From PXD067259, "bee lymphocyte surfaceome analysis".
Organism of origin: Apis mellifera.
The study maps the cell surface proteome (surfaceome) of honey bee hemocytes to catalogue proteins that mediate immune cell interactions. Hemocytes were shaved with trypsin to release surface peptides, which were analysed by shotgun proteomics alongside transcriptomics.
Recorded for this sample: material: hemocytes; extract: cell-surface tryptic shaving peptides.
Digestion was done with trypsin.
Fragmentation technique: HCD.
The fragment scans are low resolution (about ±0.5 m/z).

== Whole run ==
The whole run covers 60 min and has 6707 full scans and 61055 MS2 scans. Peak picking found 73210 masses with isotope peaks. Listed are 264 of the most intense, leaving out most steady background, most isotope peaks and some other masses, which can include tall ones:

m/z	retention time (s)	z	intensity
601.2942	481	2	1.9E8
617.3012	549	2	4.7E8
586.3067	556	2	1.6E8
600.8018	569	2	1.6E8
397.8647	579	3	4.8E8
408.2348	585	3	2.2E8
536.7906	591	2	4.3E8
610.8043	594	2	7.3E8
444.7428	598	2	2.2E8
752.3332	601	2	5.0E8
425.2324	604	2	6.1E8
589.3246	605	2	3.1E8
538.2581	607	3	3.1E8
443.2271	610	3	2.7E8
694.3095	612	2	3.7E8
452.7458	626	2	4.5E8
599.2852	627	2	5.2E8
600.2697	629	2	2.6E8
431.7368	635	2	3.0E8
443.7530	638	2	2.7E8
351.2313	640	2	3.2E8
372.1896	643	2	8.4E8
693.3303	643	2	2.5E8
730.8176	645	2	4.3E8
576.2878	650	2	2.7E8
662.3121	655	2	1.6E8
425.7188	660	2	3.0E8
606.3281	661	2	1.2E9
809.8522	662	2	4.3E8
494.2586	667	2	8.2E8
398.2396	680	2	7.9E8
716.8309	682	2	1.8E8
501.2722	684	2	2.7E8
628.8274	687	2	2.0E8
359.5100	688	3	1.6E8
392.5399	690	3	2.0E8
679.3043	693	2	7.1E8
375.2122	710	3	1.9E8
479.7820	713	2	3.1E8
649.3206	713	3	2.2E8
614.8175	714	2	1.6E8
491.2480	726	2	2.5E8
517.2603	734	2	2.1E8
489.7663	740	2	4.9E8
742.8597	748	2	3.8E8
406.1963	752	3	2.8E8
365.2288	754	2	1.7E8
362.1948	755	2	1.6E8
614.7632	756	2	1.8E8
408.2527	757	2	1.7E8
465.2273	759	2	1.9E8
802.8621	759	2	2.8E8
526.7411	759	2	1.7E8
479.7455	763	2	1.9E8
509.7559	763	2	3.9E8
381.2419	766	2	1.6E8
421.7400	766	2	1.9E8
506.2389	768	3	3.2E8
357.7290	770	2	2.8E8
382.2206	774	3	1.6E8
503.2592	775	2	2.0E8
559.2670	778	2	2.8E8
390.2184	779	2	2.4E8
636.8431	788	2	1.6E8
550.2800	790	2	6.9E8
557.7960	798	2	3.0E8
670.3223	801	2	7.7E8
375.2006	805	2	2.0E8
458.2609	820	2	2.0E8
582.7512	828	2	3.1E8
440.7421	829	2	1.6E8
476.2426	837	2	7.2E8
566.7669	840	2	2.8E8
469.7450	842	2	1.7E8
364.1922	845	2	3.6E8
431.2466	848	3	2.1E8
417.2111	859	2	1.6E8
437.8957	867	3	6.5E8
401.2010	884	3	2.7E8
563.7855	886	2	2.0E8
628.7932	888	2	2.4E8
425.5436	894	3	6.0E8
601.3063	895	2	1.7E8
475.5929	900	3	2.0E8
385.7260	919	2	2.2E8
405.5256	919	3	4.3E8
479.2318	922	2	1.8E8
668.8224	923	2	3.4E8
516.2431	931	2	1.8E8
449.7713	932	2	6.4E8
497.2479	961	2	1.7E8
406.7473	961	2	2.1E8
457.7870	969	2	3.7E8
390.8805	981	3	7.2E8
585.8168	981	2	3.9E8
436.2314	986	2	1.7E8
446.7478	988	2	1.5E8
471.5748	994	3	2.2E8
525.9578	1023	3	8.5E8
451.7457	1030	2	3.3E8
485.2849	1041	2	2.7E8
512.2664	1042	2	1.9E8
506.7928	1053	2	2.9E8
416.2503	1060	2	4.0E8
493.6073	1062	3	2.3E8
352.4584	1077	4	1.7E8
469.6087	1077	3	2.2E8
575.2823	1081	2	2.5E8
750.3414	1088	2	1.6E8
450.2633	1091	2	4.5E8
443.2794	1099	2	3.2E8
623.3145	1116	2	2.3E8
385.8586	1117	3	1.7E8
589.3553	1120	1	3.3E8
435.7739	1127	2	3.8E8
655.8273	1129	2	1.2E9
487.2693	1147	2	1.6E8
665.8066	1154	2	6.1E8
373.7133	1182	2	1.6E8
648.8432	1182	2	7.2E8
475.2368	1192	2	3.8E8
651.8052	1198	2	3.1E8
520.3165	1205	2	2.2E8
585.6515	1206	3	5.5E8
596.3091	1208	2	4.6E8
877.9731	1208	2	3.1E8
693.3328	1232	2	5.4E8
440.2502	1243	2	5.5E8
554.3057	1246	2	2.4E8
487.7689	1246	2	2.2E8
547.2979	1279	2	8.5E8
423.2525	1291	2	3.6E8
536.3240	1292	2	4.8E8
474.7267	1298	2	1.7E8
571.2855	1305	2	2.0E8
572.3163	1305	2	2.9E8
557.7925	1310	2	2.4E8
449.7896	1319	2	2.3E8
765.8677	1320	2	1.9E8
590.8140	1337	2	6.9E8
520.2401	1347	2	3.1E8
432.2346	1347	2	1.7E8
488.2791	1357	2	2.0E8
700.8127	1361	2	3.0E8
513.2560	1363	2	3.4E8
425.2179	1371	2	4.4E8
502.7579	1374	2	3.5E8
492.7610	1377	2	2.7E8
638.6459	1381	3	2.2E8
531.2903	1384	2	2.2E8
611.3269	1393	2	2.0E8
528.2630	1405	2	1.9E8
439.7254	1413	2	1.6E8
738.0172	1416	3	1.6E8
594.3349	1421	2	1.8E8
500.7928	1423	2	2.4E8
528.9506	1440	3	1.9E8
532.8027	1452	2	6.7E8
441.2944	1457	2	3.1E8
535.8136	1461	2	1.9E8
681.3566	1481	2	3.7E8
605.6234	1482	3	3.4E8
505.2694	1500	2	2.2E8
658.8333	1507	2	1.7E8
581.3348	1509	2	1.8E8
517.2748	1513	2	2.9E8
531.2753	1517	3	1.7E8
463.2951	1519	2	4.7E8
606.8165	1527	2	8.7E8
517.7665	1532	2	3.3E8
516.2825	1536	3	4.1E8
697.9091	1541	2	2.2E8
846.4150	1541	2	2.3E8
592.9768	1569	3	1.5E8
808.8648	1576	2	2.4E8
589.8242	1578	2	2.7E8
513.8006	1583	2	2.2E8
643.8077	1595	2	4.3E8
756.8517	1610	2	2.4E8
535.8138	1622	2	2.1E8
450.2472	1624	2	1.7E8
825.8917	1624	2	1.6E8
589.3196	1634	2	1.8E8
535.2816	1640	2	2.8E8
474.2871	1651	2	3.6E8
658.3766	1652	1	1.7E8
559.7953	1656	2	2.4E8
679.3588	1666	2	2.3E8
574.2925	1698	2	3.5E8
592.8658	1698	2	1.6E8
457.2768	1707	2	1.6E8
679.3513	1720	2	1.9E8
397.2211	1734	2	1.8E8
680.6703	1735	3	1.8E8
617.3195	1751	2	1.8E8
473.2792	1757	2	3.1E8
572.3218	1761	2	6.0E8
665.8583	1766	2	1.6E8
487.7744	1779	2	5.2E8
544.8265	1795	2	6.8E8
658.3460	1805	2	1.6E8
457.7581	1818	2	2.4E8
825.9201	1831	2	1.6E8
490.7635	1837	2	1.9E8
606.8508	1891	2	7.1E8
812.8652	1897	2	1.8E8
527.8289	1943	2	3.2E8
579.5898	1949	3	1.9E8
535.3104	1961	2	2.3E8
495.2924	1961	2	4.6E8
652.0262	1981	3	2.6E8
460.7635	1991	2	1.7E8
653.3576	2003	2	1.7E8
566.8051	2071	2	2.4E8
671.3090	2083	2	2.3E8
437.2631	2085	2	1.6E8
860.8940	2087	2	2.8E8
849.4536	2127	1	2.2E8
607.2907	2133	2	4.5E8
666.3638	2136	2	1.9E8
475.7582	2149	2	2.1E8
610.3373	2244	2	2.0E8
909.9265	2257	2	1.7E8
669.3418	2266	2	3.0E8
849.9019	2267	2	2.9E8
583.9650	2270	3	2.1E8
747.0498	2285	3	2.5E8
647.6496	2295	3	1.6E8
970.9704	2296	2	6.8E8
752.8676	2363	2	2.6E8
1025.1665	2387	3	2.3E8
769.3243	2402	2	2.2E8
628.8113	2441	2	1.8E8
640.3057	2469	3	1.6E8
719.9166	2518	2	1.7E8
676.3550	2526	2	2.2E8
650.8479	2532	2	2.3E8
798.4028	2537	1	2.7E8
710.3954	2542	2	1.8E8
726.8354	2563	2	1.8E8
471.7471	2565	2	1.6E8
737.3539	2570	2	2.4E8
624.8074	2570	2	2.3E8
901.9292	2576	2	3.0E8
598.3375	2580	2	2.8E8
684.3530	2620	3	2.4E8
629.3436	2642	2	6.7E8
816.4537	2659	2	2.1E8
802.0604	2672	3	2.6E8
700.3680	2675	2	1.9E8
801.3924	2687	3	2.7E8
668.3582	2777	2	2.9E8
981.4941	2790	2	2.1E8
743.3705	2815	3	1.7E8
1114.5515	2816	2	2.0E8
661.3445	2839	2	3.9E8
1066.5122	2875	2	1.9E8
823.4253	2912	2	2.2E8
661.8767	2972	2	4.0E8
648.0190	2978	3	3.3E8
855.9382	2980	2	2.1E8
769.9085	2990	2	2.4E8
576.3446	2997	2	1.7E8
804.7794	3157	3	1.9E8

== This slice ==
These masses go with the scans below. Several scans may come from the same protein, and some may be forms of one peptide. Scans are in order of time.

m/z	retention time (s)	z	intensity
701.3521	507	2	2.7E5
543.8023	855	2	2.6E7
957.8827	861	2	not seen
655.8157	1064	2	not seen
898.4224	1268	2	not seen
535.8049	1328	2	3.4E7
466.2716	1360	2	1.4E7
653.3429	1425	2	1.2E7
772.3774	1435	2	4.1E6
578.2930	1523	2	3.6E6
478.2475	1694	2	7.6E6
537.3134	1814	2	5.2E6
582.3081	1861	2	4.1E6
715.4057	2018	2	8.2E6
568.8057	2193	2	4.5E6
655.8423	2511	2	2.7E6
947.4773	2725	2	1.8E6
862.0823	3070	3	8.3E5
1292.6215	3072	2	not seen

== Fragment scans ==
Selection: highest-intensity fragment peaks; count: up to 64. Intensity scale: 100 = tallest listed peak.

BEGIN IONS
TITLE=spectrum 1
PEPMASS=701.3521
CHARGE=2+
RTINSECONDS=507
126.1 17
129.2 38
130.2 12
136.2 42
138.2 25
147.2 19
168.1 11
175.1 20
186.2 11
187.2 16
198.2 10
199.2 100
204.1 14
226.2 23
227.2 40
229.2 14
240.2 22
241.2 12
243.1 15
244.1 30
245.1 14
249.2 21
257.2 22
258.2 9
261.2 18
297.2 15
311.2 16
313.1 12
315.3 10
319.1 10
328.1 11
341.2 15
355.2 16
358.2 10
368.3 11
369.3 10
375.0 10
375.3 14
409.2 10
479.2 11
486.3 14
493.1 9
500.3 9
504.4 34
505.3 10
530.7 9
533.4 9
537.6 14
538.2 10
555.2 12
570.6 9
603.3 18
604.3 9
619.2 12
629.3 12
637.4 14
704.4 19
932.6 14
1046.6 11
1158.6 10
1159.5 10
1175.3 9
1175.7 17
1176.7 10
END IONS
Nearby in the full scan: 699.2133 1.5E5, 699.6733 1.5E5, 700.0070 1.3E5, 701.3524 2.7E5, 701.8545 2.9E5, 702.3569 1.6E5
Sequence: IIENNNTVENNK, probability 0.99
Protein: Uncharacterized protein LOC100576951 (100576951, A0A7M7LKB4)
Fragment assignments: 129.2 [y1-H2O] | 147.2 [y1] | 199.2 [a2] | 227.2 [b2] | 244.1 [y2-NH3] | 261.2 [y2] | 358.2 [y3-NH3] | 375.3 [y3] | 486.3 [y4-H2O] | 504.4 [y4] | 505.3 [y4 13C] | 603.3 [y5] | 604.3 [y5 13C] | 704.4 [y6] | 932.6 [y8] | 1046.6 [y9] | 1158.6 [y10-NH3] | 1175.7 [y10] | 1176.7 [y10 13C]

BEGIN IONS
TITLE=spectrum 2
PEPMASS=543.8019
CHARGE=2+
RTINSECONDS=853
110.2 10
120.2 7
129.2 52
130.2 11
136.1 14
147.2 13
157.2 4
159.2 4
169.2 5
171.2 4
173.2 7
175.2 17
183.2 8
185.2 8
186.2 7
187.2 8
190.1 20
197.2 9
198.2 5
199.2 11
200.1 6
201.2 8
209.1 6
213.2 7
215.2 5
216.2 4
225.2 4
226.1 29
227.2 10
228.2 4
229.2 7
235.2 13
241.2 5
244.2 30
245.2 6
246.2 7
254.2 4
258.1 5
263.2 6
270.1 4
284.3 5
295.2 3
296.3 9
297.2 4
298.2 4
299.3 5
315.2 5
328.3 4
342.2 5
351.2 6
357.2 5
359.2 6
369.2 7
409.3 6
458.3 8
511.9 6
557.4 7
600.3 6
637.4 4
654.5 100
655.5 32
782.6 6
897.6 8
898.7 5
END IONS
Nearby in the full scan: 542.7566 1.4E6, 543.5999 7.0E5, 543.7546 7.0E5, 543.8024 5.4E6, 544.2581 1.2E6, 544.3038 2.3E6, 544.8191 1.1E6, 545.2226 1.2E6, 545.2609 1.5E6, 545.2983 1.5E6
Sequence: (ac)-M(ox)DKPVVLAR, probability 0.99
Protein: Small ribosomal subunit protein eS28 (724531, A0A7M7GS09)
Fragment assignments: 157.2 [y1-H2O] | 175.2 [y1] | 190.1 [b1] | 229.2 [y2-NH3] | 246.2 [y2] | 359.2 [y3] | 458.3 [y4] | 557.4 [y5] | 637.4 [y6-NH3] | 654.5 [y6] | 655.5 [y6 13C] | 782.6 [y7] | 897.6 [y8] | 898.7 [y8 13C]

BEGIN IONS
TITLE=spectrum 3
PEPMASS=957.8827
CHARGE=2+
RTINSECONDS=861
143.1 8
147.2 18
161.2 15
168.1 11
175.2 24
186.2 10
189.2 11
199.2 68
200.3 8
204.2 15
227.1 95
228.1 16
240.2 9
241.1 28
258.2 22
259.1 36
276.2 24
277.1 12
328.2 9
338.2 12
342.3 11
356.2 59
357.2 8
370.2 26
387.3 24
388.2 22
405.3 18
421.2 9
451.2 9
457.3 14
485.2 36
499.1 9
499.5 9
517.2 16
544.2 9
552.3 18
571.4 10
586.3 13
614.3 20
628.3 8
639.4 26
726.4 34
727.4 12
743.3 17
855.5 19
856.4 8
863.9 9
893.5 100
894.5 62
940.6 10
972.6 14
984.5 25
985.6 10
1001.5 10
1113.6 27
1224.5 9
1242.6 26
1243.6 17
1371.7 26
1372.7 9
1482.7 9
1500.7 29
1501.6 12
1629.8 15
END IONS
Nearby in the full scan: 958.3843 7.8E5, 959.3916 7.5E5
Sequence: STPEEEEEEESSFEEK, probability 0.99
Protein: Uncharacterized protein LOC725273 isoform X1 (LOC725273, A0A7M7LKF0)
Fragment assignments: 147.2 [y1] | 161.2 [a2] | 189.2 [b2] | 258.2 [a3 or y2-H2O] | 259.1 [y2-NH3] | 276.2 [y2] | 387.3 [a4 or y3-H2O] | 405.3 [y3] | 544.2 [b5] | 552.3 [y4] | 639.4 [y5] | 726.4 [y6] | 727.4 [y6 13C] | 855.5 [y7] | 856.4 [y7 13C] | 863.9 [y14++] | 984.5 [y8] | 985.6 [y8 13C] | 1113.6 [y9] | 1242.6 [y10] | 1243.6 [y10 13C] | 1371.7 [y11] | 1372.7 [y11 13C] | 1482.7 [y12-H2O or a13] | 1500.7 [y12] | 1501.6 [y12 13C] | 1629.8 [y13]

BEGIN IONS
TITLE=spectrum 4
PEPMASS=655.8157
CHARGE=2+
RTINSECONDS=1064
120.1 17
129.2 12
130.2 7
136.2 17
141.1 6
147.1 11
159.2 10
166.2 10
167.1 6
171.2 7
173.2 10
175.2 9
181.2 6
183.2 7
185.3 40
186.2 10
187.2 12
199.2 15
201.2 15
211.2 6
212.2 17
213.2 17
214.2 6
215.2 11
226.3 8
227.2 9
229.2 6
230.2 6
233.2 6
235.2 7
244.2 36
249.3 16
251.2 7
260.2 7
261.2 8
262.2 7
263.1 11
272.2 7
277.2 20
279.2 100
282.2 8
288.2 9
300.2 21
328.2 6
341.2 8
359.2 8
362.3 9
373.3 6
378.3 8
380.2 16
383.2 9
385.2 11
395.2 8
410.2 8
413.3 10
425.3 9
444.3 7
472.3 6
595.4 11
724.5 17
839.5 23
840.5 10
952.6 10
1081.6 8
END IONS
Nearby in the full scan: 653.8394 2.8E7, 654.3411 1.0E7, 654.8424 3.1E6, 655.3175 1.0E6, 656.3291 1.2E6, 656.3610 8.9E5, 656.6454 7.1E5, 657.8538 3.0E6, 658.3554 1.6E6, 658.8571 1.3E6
Sequence: ASAEIDEGLYSR, probability 0.99
Protein: E1 ubiquitin-activating enzyme (410958, A0A7M7R561)
Fragment assignments: 136.2 [Imm-Y] | 141.1 [b2-H2O] | 159.2 [b2] | 175.2 [y1] | 212.2 [b3-H2O] | 244.2 [y2-H2O] | 341.2 [b4-H2O] | 359.2 [b4] | 425.3 [y3] | 444.3 [a5] | 472.3 [b5] | 595.4 [y5] | 724.5 [y6] | 839.5 [y7] | 840.5 [y7 13C] | 952.6 [y8] | 1081.6 [y9]

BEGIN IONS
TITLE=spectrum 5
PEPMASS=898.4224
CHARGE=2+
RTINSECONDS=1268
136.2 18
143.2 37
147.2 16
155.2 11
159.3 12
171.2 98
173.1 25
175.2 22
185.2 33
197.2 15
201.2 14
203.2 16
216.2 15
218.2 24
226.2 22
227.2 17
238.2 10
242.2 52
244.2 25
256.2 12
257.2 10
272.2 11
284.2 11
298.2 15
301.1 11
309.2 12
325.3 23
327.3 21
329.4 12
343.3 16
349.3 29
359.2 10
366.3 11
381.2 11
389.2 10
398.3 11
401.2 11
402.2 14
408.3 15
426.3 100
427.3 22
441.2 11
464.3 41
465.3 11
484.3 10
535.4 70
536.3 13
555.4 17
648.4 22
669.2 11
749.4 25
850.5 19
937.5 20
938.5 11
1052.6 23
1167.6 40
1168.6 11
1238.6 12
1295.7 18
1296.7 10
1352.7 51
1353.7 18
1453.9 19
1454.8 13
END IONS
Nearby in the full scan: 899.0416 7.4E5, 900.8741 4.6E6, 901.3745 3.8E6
Sequence: VAATTGGADDSTTIADMAK, probability 0.99
Protein: E1 ubiquitin-activating enzyme (410958, A0A7M7R561)
Fragment assignments: 143.2 [a2] | 147.2 [y1] | 171.2 [b2] | 201.2 [y2-NH3] | 218.2 [y2] | 242.2 [b3] | 325.3 [b4-H2O] | 343.3 [b4] | 349.3 [y3] | 426.3 [b5-H2O] | 427.3 [b5-H2O 13C] | 464.3 [y4] | 465.3 [y4 13C] | 535.4 [y5] | 536.3 [y5 13C] | 648.4 [y6] | 749.4 [y7] | 850.5 [y8] | 937.5 [y9] | 938.5 [y9 13C] | 1052.6 [y10] | 1167.6 [y11] | 1168.6 [y11 13C] | 1238.6 [y12] | 1295.7 [y13] | 1296.7 [y13 13C] | 1352.7 [y14] | 1353.7 [y14 13C]

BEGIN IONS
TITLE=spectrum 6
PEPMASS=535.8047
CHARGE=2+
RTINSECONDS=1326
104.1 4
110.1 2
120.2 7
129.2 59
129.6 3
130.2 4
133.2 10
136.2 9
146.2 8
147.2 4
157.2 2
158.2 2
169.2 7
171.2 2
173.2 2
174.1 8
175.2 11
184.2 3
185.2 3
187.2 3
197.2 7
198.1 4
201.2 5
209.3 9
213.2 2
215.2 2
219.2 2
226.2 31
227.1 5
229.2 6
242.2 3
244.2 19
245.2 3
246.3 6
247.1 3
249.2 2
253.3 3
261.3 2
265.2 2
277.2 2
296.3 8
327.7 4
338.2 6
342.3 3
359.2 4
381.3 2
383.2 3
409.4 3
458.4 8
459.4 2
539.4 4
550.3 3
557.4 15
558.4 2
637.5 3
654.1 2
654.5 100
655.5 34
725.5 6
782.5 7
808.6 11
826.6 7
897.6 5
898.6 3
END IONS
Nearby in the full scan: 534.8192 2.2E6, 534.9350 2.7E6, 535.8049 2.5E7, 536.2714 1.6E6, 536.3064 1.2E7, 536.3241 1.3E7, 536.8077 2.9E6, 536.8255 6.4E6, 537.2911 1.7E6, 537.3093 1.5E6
Relative to scan 2, this peptide measures about 15.99 Da lighter. Shared peaks include scan 2's y1, y2, y3, y4, y5, y6, y7 and y8. Moved by the same mass: that scan's b1 to 174.1.
Sequence: (ac)-MDKPVVLAR, probability 0.99
Protein: Small ribosomal subunit protein eS28 (724531, A0A7M7GS09)
Fragment assignments: 104.1 [Imm-M] | 146.2 [a1] | 157.2 [y1-H2O] | 174.1 [b1] | 175.2 [y1] | 229.2 [y2-NH3] | 246.3 [y2] | 342.3 [y3-NH3] | 359.2 [y3] | 458.4 [y4] | 459.4 [y4 13C] | 539.4 [y5-H2O] | 557.4 [y5] | 558.4 [y5 13C] | 637.5 [y6-NH3] | 654.5 [y6] | 655.5 [y6 13C] | 782.5 [y7] | 808.6 [b7-NH3] | 897.6 [y8] | 898.6 [y8 13C]

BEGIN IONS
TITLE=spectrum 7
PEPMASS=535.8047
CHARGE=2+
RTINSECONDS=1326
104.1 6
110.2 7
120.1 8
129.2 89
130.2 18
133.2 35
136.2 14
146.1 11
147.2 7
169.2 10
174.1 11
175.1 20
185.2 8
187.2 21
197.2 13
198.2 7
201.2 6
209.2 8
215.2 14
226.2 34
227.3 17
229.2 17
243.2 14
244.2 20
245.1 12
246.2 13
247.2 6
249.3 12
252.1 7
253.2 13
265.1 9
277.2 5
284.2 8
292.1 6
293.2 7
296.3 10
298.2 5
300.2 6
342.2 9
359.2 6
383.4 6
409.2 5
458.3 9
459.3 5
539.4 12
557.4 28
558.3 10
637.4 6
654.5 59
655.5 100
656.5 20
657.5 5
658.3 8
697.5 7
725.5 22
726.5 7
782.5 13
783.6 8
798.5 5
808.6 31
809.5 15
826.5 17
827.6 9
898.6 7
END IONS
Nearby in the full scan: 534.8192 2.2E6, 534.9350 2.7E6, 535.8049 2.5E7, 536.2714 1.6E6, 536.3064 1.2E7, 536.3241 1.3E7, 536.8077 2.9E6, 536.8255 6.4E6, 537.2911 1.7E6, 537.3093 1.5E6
Same precursor as scan 6 and at about the same time. Recurring here: scan 6's b1, y1, y2, y3, y4, y5, y6 and y7.
Sequence: (ac)-MDKPVVLAR, probability 0.98
Protein: Small ribosomal subunit protein eS28 (724531, A0A7M7GS09)
Fragment assignments: 104.1 [Imm-M] | 146.1 [a1] | 174.1 [b1] | 175.1 [y1] | 229.2 [y2-NH3] | 246.2 [y2] | 359.2 [y3] | 458.3 [y4] | 539.4 [y5-H2O] | 557.4 [y5] | 558.3 [y5 13C] | 637.4 [y6-NH3] | 654.5 [y6] | 782.5 [y7] | 783.6 [y7 13C]

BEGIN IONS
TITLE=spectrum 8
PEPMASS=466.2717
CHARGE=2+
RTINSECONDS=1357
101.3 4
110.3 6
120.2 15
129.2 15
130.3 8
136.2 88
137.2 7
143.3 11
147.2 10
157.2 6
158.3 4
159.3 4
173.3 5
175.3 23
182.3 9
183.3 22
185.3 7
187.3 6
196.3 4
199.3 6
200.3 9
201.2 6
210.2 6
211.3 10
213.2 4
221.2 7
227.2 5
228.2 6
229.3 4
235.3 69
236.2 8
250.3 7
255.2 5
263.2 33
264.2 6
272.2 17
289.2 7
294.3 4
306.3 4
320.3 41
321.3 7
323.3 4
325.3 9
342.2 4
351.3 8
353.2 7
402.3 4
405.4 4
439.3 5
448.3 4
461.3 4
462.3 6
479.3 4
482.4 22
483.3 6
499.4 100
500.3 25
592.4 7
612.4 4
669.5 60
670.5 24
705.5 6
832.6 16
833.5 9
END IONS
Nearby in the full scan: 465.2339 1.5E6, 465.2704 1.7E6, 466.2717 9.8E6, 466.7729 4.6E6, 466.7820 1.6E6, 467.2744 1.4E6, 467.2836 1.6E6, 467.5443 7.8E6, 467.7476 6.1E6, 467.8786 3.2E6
Sequence: VYGIPINR, probability 0.99
Protein: E1 ubiquitin-activating enzyme (410958, A0A7M7R561)
Fragment assignments: 136.2 [Imm-Y] | 157.2 [y1-H2O] | 175.3 [y1] | 235.3 [a2] | 250.3 [y4++] | 263.2 [b2] | 272.2 [y2-NH3] | 289.2 [y2] | 320.3 [b3] | 402.3 [y3] | 405.4 [a4] | 482.4 [y4-NH3] | 483.3 [y4-NH3 13C] | 499.4 [y4] | 500.3 [y4 13C] | 612.4 [y5] | 669.5 [y6] | 670.5 [y6 13C] | 832.6 [y7] | 833.5 [y7 13C]

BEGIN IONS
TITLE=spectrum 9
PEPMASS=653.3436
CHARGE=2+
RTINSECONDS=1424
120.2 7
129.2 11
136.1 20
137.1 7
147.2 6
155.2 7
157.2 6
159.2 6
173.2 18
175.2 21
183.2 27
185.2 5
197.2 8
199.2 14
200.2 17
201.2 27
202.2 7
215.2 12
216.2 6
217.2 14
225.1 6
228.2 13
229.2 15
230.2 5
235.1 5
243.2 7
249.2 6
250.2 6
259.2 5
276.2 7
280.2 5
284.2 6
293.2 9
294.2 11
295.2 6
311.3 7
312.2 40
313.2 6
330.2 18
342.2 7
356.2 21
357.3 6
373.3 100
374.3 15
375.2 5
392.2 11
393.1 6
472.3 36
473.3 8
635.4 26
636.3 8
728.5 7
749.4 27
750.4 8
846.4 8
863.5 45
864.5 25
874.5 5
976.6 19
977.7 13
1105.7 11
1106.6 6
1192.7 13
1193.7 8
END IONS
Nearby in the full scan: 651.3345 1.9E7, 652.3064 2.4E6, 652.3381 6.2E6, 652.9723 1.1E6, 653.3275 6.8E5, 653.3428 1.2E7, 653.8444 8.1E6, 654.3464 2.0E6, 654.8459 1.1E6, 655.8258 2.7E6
Sequence: LSELNNYVPTR, probability 0.99
Protein: E1 ubiquitin-activating enzyme (410958, A0A7M7R561)
Fragment assignments: 136.1 [Imm-Y] | 157.2 [y1-H2O] | 173.2 [a2] | 175.2 [y1] | 183.2 [b2-H2O] | 201.2 [b2] | 259.2 [y2-NH3] | 276.2 [y2] | 312.2 [b3-H2O] | 330.2 [b3] | 356.2 [y3-NH3] | 357.3 [y3-NH3 13C] | 373.3 [y3] | 374.3 [y3 13C] | 472.3 [y4] | 473.3 [y4 13C] | 635.4 [y5] | 636.3 [y5 13C] | 749.4 [y6] | 750.4 [y6 13C] | 846.4 [y7-NH3] | 863.5 [y7] | 864.5 [y7 13C] | 976.6 [y8] | 977.7 [y8 13C] | 1105.7 [y9] | 1106.6 [y9 13C] | 1192.7 [y10] | 1193.7 [y10 13C]

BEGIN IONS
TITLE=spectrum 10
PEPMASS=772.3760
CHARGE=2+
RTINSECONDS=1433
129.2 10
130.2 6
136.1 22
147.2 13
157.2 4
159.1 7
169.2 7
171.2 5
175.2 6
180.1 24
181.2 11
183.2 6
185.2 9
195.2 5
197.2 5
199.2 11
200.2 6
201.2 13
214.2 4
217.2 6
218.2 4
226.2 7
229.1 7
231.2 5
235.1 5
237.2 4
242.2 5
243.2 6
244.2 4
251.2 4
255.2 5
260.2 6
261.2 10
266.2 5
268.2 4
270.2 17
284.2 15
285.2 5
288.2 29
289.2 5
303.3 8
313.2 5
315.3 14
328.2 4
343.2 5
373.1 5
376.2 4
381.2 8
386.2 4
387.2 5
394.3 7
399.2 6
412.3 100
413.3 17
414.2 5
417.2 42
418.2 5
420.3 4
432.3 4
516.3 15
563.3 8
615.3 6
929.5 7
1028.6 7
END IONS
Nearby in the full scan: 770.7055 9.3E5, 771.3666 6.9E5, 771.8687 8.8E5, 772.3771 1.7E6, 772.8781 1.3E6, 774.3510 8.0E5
Sequence: (ac)-SSAEVVESSVDPPAK, probability 0.99
Protein: E1 ubiquitin-activating enzyme (410958, A0A7M7R561)
Fragment assignments: 129.2 [y1-H2O] | 147.2 [y1] | 199.2 [b2-H2O] | 201.2 [y2-NH3] | 217.2 [b2] | 218.2 [y2] | 260.2 [a3] | 270.2 [b3-H2O] | 288.2 [b3] | 315.3 [y3] | 394.3 [y4-H2O] | 399.2 [b4-H2O] | 412.3 [y4] | 413.3 [y4 13C] | 417.2 [b4] | 418.2 [b4 13C] | 516.3 [b5] | 615.3 [b6] | 929.5 [y9] | 1028.6 [y10]

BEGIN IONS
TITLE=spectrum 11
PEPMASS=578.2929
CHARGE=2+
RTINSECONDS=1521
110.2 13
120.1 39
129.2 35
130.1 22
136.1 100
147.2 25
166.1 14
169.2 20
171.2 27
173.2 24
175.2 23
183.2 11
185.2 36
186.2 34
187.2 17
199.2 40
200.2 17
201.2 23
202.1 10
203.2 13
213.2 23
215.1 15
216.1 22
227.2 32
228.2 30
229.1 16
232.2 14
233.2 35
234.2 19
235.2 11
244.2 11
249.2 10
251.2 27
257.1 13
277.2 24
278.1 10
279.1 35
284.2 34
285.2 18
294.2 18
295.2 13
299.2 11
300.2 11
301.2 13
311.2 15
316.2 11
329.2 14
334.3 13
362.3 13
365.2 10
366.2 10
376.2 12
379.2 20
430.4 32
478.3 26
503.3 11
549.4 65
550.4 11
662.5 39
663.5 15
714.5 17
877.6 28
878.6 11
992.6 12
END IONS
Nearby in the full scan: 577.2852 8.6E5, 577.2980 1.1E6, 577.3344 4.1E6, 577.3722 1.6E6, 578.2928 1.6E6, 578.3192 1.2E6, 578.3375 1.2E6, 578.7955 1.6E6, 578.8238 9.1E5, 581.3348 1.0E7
Sequence: YDSQIAVFGR, probability 0.99
Protein: E1 ubiquitin-activating enzyme (410958, A0A7M7R561)
Fragment assignments: 120.1 [Imm-F] | 175.2 [y1] | 215.1 [y2-NH3] | 232.2 [y2] | 251.2 [a2] | 279.1 [b2] | 362.3 [y3-NH3] | 366.2 [b3] | 379.2 [y3] | 478.3 [y4] | 549.4 [y5] | 550.4 [y5 13C] | 662.5 [y6] | 663.5 [y6 13C] | 877.6 [y8] | 878.6 [y8 13C] | 992.6 [y9]

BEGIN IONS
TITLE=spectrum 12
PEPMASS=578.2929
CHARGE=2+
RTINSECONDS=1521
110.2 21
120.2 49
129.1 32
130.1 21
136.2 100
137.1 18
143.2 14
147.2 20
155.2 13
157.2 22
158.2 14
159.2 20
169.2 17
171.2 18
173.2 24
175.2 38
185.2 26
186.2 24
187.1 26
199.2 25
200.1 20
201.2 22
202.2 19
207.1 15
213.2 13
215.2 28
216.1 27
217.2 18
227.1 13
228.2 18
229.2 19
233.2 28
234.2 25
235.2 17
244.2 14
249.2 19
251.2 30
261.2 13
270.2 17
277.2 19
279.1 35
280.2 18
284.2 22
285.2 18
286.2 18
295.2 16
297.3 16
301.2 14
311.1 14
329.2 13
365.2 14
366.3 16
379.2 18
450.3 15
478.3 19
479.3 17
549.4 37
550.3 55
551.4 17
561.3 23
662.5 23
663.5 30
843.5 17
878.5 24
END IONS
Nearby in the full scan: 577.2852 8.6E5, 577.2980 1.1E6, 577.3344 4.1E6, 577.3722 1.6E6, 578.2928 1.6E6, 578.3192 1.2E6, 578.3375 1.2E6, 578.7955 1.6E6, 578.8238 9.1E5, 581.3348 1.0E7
Same precursor as scan 11 and at about the same time. Recurring here: scan 11's b2, b3, y1, y3, y4, y5 and y6.
Sequence: YDSQIAVFGR, probability 0.99
Protein: E1 ubiquitin-activating enzyme (410958, A0A7M7R561)
Fragment assignments: 120.2 [Imm-F] | 157.2 [y1-H2O] | 175.2 [y1] | 215.2 [y2-NH3] | 251.2 [a2] | 261.2 [b2-H2O] | 279.1 [b2] | 366.3 [b3] | 379.2 [y3] | 478.3 [y4] | 549.4 [y5] | 662.5 [y6]

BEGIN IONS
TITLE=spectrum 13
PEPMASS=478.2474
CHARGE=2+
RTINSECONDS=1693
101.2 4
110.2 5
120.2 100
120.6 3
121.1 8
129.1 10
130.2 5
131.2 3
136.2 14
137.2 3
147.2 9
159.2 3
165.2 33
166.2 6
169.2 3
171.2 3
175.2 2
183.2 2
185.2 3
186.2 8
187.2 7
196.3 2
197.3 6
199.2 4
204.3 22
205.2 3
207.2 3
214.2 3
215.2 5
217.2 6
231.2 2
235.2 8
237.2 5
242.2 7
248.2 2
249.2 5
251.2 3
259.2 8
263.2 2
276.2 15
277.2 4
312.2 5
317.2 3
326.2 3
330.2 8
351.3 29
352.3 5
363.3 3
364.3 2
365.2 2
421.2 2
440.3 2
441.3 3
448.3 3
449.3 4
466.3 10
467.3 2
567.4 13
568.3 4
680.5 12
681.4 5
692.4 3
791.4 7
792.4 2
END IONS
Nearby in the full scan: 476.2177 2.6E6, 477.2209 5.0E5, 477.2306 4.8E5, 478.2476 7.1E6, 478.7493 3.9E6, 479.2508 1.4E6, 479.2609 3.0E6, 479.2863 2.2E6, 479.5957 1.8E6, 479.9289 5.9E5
Sequence: FQITDFGK, probability 0.98
Protein: E1 ubiquitin-activating enzyme (410958, A0A7M7R561)
Fragment assignments: 129.1 [y1-H2O] | 147.2 [y1] | 186.2 [y2-H2O] | 204.3 [y2] | 248.2 [a2] | 259.2 [b2-NH3] | 276.2 [b2] | 351.3 [y3] | 352.3 [y3 13C] | 448.3 [y4-H2O] | 449.3 [y4-NH3] | 466.3 [y4] | 467.3 [y4 13C] | 567.4 [y5] | 568.3 [y5 13C] | 680.5 [y6] | 681.4 [y6 13C]

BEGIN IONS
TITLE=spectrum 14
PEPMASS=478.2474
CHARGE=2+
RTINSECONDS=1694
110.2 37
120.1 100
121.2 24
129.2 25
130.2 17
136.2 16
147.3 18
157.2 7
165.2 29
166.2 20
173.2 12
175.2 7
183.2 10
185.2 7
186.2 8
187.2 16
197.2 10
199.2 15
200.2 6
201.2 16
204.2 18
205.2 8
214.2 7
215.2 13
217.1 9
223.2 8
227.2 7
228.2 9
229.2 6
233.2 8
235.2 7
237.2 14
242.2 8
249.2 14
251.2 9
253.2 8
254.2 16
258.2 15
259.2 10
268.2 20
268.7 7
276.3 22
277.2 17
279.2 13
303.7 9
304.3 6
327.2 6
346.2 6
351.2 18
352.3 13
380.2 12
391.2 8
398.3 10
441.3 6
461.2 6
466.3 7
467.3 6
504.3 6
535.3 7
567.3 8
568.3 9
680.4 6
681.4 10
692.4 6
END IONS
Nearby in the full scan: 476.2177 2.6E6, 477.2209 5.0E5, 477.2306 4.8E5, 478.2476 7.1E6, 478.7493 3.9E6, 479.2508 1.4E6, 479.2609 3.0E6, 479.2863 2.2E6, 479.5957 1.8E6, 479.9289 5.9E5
Same precursor as scan 13 and at about the same time. The peaks in common include that scan's b2, y1, y2, y3, y4, y5 and y6.
Sequence: FQITDFGK, probability 0.95
Protein: E1 ubiquitin-activating enzyme (410958, A0A7M7R561)
Fragment assignments: 129.2 [y1-H2O] | 147.3 [y1] | 186.2 [y2-H2O] | 187.2 [y2-NH3] | 204.2 [y2] | 258.2 [b2-H2O] | 276.3 [b2] | 351.2 [y3] | 466.3 [y4] | 567.3 [y5] | 680.4 [y6]

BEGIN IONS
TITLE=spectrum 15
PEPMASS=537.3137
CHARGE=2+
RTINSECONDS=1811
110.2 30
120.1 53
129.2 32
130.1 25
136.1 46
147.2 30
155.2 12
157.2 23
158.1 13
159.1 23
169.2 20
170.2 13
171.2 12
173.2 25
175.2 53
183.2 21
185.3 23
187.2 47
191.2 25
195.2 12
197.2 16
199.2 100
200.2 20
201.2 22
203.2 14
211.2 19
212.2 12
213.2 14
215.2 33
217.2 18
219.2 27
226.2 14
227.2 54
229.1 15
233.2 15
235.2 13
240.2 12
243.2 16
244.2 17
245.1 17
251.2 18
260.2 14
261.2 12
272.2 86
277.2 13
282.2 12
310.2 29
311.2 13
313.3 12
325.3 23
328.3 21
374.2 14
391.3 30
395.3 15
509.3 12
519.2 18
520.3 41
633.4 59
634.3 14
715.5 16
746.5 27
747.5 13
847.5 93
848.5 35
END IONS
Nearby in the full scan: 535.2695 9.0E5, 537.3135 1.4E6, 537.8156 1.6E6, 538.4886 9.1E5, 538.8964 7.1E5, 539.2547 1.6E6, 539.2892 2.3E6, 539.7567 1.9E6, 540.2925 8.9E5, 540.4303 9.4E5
Sequence: LTLLLESER, probability 0.45; ILTLLESER, probability 0.20; LLTLLESER, probability 0.20
Fragment assignments (first sequence): 157.2 [y1-H2O] | 175.2 [y1] | 187.2 [a2] | 197.2 [b2-H2O] | 215.2 [b2] | 310.2 [b3-H2O] | 328.3 [b3] | 391.3 [y3] | 520.3 [y4] | 633.4 [y5] | 634.3 [y5 13C] | 746.5 [y6] | 747.5 [y6 13C]

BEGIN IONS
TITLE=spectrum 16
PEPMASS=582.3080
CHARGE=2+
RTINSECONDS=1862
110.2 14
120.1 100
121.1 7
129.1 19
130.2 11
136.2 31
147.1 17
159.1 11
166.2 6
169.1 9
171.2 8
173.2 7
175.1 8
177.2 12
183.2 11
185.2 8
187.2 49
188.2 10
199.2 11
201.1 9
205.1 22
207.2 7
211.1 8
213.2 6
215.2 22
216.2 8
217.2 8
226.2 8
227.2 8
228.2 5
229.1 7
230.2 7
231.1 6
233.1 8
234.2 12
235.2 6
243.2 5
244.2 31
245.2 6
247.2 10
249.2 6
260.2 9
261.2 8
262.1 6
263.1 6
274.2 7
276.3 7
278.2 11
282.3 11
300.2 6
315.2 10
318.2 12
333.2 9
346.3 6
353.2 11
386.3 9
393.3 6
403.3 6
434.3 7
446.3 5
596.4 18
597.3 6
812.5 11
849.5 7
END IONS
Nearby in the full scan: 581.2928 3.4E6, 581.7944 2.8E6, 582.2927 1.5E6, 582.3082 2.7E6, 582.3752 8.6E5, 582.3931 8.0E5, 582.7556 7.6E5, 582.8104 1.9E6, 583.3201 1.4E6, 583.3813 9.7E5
Sequence: FGFSEPIAAPK, probability 0.99
Protein: E1 ubiquitin-activating enzyme (410958, A0A7M7R561)
Fragment assignments: 129.1 [y1-H2O] | 147.1 [y1] | 177.2 [a2] | 187.2 [b2-H2O] | 205.1 [b2] | 226.2 [y2-H2O] | 227.2 [y2-NH3] | 244.2 [y2] | 315.2 [y3] | 386.3 [y4] | 596.4 [y6] | 597.3 [y6 13C] | 812.5 [y8] | 849.5 [b8]

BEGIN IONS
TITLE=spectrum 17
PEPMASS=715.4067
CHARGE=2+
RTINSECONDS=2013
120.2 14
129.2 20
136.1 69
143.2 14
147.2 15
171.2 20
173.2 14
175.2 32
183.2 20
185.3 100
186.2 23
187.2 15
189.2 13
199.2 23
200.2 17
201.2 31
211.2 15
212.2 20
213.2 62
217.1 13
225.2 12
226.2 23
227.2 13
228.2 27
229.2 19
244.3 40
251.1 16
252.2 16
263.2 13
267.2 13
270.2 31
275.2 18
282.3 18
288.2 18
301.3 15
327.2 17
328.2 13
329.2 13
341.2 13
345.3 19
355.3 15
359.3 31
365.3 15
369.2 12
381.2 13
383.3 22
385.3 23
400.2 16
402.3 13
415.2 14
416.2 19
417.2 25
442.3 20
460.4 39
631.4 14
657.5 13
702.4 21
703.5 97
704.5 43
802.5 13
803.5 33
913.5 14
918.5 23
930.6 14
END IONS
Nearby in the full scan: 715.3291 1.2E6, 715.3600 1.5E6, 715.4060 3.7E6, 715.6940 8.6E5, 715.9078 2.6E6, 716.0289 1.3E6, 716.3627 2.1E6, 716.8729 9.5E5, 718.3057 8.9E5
Sequence: IVSTVQVPNFTPK, probability 0.99
Protein: E1 ubiquitin-activating enzyme (410958, A0A7M7R561)
Fragment assignments: 120.2 [Imm-F] | 129.2 [y1-H2O] | 147.2 [y1] | 185.3 [a2] | 213.2 [b2] | 226.2 [y2-H2O] | 244.3 [y2] | 282.3 [b3-H2O] | 327.2 [y3-H2O] | 345.3 [y3] | 383.3 [b4-H2O] | 703.5 [y6] | 704.5 [y6 13C] | 802.5 [y7] | 930.6 [y8]

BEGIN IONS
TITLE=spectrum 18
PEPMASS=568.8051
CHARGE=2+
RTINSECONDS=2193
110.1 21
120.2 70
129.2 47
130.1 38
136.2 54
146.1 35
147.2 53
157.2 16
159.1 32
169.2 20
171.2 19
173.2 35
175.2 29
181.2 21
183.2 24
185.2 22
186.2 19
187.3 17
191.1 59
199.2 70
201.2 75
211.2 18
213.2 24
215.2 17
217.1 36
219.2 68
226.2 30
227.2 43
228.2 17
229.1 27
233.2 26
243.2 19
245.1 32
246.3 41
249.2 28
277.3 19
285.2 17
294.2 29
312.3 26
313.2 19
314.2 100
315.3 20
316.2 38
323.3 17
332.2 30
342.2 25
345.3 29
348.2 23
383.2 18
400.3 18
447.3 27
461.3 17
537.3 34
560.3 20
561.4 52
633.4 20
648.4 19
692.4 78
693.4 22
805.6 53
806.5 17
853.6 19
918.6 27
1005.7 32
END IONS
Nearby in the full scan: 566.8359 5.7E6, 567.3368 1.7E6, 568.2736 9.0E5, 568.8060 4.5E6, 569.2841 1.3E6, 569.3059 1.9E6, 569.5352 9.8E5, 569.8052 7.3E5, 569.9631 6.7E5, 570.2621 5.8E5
Sequence: MSLLMSEVVK, probability 0.99
Protein: E1 ubiquitin-activating enzyme (410958, A0A7M7R561)
Fragment assignments: 129.2 [y1-H2O] | 147.2 [y1] | 191.1 [a2] | 201.2 [b2-H2O] | 219.2 [b2] | 246.3 [y2] | 314.2 [b3-H2O] | 332.2 [b3] | 345.3 [y3] | 561.4 [y5] | 692.4 [y6] | 693.4 [y6 13C] | 805.6 [y7] | 806.5 [y7 13C] | 918.6 [y8] | 1005.7 [y9]

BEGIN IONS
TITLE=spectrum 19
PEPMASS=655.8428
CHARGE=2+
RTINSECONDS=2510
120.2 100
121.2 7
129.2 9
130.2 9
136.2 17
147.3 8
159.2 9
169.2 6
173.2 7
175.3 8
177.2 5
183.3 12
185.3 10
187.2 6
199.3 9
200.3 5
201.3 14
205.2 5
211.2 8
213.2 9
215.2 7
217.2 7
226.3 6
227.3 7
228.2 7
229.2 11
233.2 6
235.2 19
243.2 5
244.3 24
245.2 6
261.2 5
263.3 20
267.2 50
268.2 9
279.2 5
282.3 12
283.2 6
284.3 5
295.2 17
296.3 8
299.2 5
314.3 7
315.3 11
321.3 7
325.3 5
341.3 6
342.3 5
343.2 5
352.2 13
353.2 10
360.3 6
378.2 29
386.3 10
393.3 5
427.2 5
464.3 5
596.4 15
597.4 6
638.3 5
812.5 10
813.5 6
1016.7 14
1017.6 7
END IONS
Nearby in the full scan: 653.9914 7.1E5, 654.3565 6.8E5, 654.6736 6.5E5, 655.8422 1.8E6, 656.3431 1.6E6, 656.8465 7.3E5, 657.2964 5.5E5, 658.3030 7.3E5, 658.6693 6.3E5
Against scan 16, the neutral mass is about 147.07 Da heavier. Shared peaks include scan 16's y1, y2, y3, y4, y6 and y8. Shifted by that mass: scan 16's b2 to 352.2 (b3 here).
Sequence: FFGFSEPIAAPK, probability 0.99
Protein: E1 ubiquitin-activating enzyme (410958, A0A7M7R561)
Fragment assignments: 129.2 [y1-H2O] | 147.3 [y1] | 226.3 [y2-H2O] | 227.3 [y2-NH3] | 244.3 [y2] | 267.2 [a2] | 295.2 [b2] | 315.3 [y3] | 352.2 [b3] | 386.3 [y4] | 596.4 [y6] | 597.4 [y6 13C] | 812.5 [y8] | 813.5 [y8 13C] | 1016.7 [y10] | 1017.6 [y10 13C]

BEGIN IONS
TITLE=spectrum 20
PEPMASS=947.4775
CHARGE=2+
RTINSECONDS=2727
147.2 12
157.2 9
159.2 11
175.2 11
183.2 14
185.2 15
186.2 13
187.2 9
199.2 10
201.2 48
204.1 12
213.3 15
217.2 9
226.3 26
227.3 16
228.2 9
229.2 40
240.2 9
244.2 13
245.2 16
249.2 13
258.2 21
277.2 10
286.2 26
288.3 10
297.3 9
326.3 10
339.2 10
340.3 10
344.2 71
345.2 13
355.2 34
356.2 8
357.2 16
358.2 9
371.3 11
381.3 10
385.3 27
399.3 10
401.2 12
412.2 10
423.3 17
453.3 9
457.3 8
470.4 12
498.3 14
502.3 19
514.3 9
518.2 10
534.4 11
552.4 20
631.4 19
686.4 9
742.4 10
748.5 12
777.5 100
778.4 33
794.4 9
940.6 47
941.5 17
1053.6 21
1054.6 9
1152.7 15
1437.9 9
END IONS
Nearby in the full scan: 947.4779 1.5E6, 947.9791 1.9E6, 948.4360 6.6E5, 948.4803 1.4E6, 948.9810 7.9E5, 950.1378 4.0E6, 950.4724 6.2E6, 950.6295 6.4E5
Sequence: VEDLN(deam)GLVIYPQEFEK, probability 0.90
Protein: E1 ubiquitin-activating enzyme (410958, A0A7M7R561)
Fragment assignments: 147.2 [y1] | 201.2 [a2] | 229.2 [b2] | 258.2 [y2-H2O] | 344.2 [b3] | 423.3 [y3] | 457.3 [b4] | 534.4 [y4-H2O] | 552.4 [y4] | 742.4 [b7] | 777.5 [y6] | 778.4 [y6 13C] | 940.6 [y7] | 941.5 [y7 13C] | 1053.6 [y8] | 1054.6 [y8 13C] | 1152.7 [y9] | 1437.9 [y12]

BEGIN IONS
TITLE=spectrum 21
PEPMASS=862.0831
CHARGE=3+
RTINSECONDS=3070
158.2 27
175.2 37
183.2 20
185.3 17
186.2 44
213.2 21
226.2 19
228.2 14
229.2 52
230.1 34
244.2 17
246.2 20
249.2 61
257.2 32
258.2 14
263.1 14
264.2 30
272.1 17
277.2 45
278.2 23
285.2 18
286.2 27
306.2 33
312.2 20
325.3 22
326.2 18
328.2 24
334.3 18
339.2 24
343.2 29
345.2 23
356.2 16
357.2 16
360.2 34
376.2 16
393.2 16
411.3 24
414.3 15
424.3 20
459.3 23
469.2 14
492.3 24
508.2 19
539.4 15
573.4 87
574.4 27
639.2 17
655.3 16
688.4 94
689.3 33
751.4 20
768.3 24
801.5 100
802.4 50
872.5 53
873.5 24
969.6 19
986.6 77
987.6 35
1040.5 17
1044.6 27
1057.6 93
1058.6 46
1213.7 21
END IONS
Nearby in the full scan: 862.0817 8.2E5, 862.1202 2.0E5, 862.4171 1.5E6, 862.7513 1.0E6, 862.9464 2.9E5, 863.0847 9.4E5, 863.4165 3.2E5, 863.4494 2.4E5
Sequence: IYNDDFFEVLDGVANALDNVNAR, probability 0.99
Protein: E1 ubiquitin-activating enzyme (410958, A0A7M7R561)
Fragment assignments: 158.2 [y1-NH3] | 175.2 [y1] | 228.2 [y2-H2O] | 246.2 [y2] | 249.2 [a2] | 277.2 [b2] | 343.2 [y3-NH3] | 360.2 [y3] | 459.3 [y4] | 573.4 [y5] | 574.4 [y5 13C] | 688.4 [y6] | 689.3 [y6 13C] | 751.4 [b6-NH3] | 768.3 [b6] | 801.5 [y7] | 802.4 [y7 13C] | 872.5 [y8] | 873.5 [y8 13C] | 969.6 [y9-NH3] | 986.6 [y9] | 987.6 [y9 13C] | 1044.6 [b8] | 1057.6 [y10] | 1058.6 [y10 13C] | 1213.7 [y12]

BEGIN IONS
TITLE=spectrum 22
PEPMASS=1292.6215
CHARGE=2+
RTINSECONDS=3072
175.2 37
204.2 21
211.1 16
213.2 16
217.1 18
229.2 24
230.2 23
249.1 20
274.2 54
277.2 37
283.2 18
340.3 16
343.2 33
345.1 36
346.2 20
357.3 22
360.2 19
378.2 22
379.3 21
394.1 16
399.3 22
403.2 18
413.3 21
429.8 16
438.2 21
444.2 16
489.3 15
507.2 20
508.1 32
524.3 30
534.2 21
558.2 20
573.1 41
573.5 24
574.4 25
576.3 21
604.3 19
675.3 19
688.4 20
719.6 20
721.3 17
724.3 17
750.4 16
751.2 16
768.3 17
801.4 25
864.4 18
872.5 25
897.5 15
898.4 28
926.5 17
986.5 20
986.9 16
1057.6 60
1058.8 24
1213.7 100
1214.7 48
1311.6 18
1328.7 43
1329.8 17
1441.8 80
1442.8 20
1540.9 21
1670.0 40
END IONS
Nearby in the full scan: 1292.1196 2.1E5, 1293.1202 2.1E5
Same neutral mass as scan 21, at another charge and at about the same time. Recurring here: that scan's y1, y3, y6, y7, y8, y9, y10 and y12.
Sequence: IYNDDFFEVLDGVANALDNVNAR, probability 0.99
Protein: E1 ubiquitin-activating enzyme (410958, A0A7M7R561)
Fragment assignments: 175.2 [y1] | 229.2 [y2-NH3] | 249.1 [a2] | 277.2 [b2] | 360.2 [y3] | 489.3 [b4-NH3] | 604.3 [b5-NH3] | 688.4 [y6] | 750.4 [b6-H2O] | 768.3 [b6] | 801.4 [y7] | 872.5 [y8] | 897.5 [b7-H2O] | 898.4 [b7-NH3] | 986.5 [y9] | 1057.6 [y10] | 1213.7 [y12] | 1214.7 [y12 13C] | 1328.7 [y13] | 1329.8 [y13 13C] | 1441.8 [y14] | 1442.8 [y14 13C] | 1540.9 [y15] | 1670.0 [y16]

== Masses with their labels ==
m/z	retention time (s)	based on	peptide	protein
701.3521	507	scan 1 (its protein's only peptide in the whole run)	IIENNNTVENNK	Uncharacterized protein LOC100576951 (A0A7M7LKB4) (rests on one peptide)
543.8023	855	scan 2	(ac)-M(ox)DKPVVLAR	Small ribosomal subunit protein eS28 (A0A7M7GS09)
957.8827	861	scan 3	STPEEEEEEESSFEEK	Uncharacterized protein LOC725273 isoform X1 (A0A7M7LKF0)
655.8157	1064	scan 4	ASAEIDEGLYSR	E1 ubiquitin-activating enzyme (A0A7M7R561)
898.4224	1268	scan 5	VAATTGGADDSTTIADMAK	E1 ubiquitin-activating enzyme (A0A7M7R561)
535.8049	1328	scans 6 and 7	(ac)-MDKPVVLAR	Small ribosomal subunit protein eS28 (A0A7M7GS09)
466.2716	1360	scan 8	VYGIPINR	E1 ubiquitin-activating enzyme (A0A7M7R561)
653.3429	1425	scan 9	LSELNNYVPTR	E1 ubiquitin-activating enzyme (A0A7M7R561)
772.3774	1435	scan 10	(ac)-SSAEVVESSVDPPAK	E1 ubiquitin-activating enzyme (A0A7M7R561)
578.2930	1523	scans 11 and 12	YDSQIAVFGR	E1 ubiquitin-activating enzyme (A0A7M7R561)
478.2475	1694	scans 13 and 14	FQITDFGK	E1 ubiquitin-activating enzyme (A0A7M7R561)
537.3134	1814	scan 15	LTLLLESER (only a guess)	-
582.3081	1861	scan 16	FGFSEPIAAPK	E1 ubiquitin-activating enzyme (A0A7M7R561)
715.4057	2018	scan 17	IVSTVQVPNFTPK	E1 ubiquitin-activating enzyme (A0A7M7R561)
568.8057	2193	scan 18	MSLLMSEVVK	E1 ubiquitin-activating enzyme (A0A7M7R561)
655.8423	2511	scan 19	FFGFSEPIAAPK	E1 ubiquitin-activating enzyme (A0A7M7R561)
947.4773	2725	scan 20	VEDLN(deam)GLVIYPQEFEK	E1 ubiquitin-activating enzyme (A0A7M7R561)
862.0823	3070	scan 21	IYNDDFFEVLDGVANALDNVNAR	E1 ubiquitin-activating enzyme (A0A7M7R561)
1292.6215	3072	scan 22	IYNDDFFEVLDGVANALDNVNAR	E1 ubiquitin-activating enzyme (A0A7M7R561)

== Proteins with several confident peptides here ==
- Scans 4, 5, 8, 9, 10, 11, 12, 13, 14, 16, 17, 18, 19, 20, 21 and 22: 13 peptides of E1 ubiquitin-activating enzyme (410958, A0A7M7R561). These scans cover residues 2-16, 20-38, 45-56, 134-144, 314-321, 447-456, 554-576, 770-777, 785-797, 833-848, 930-941 and 1002-1011 of its 1049 residues.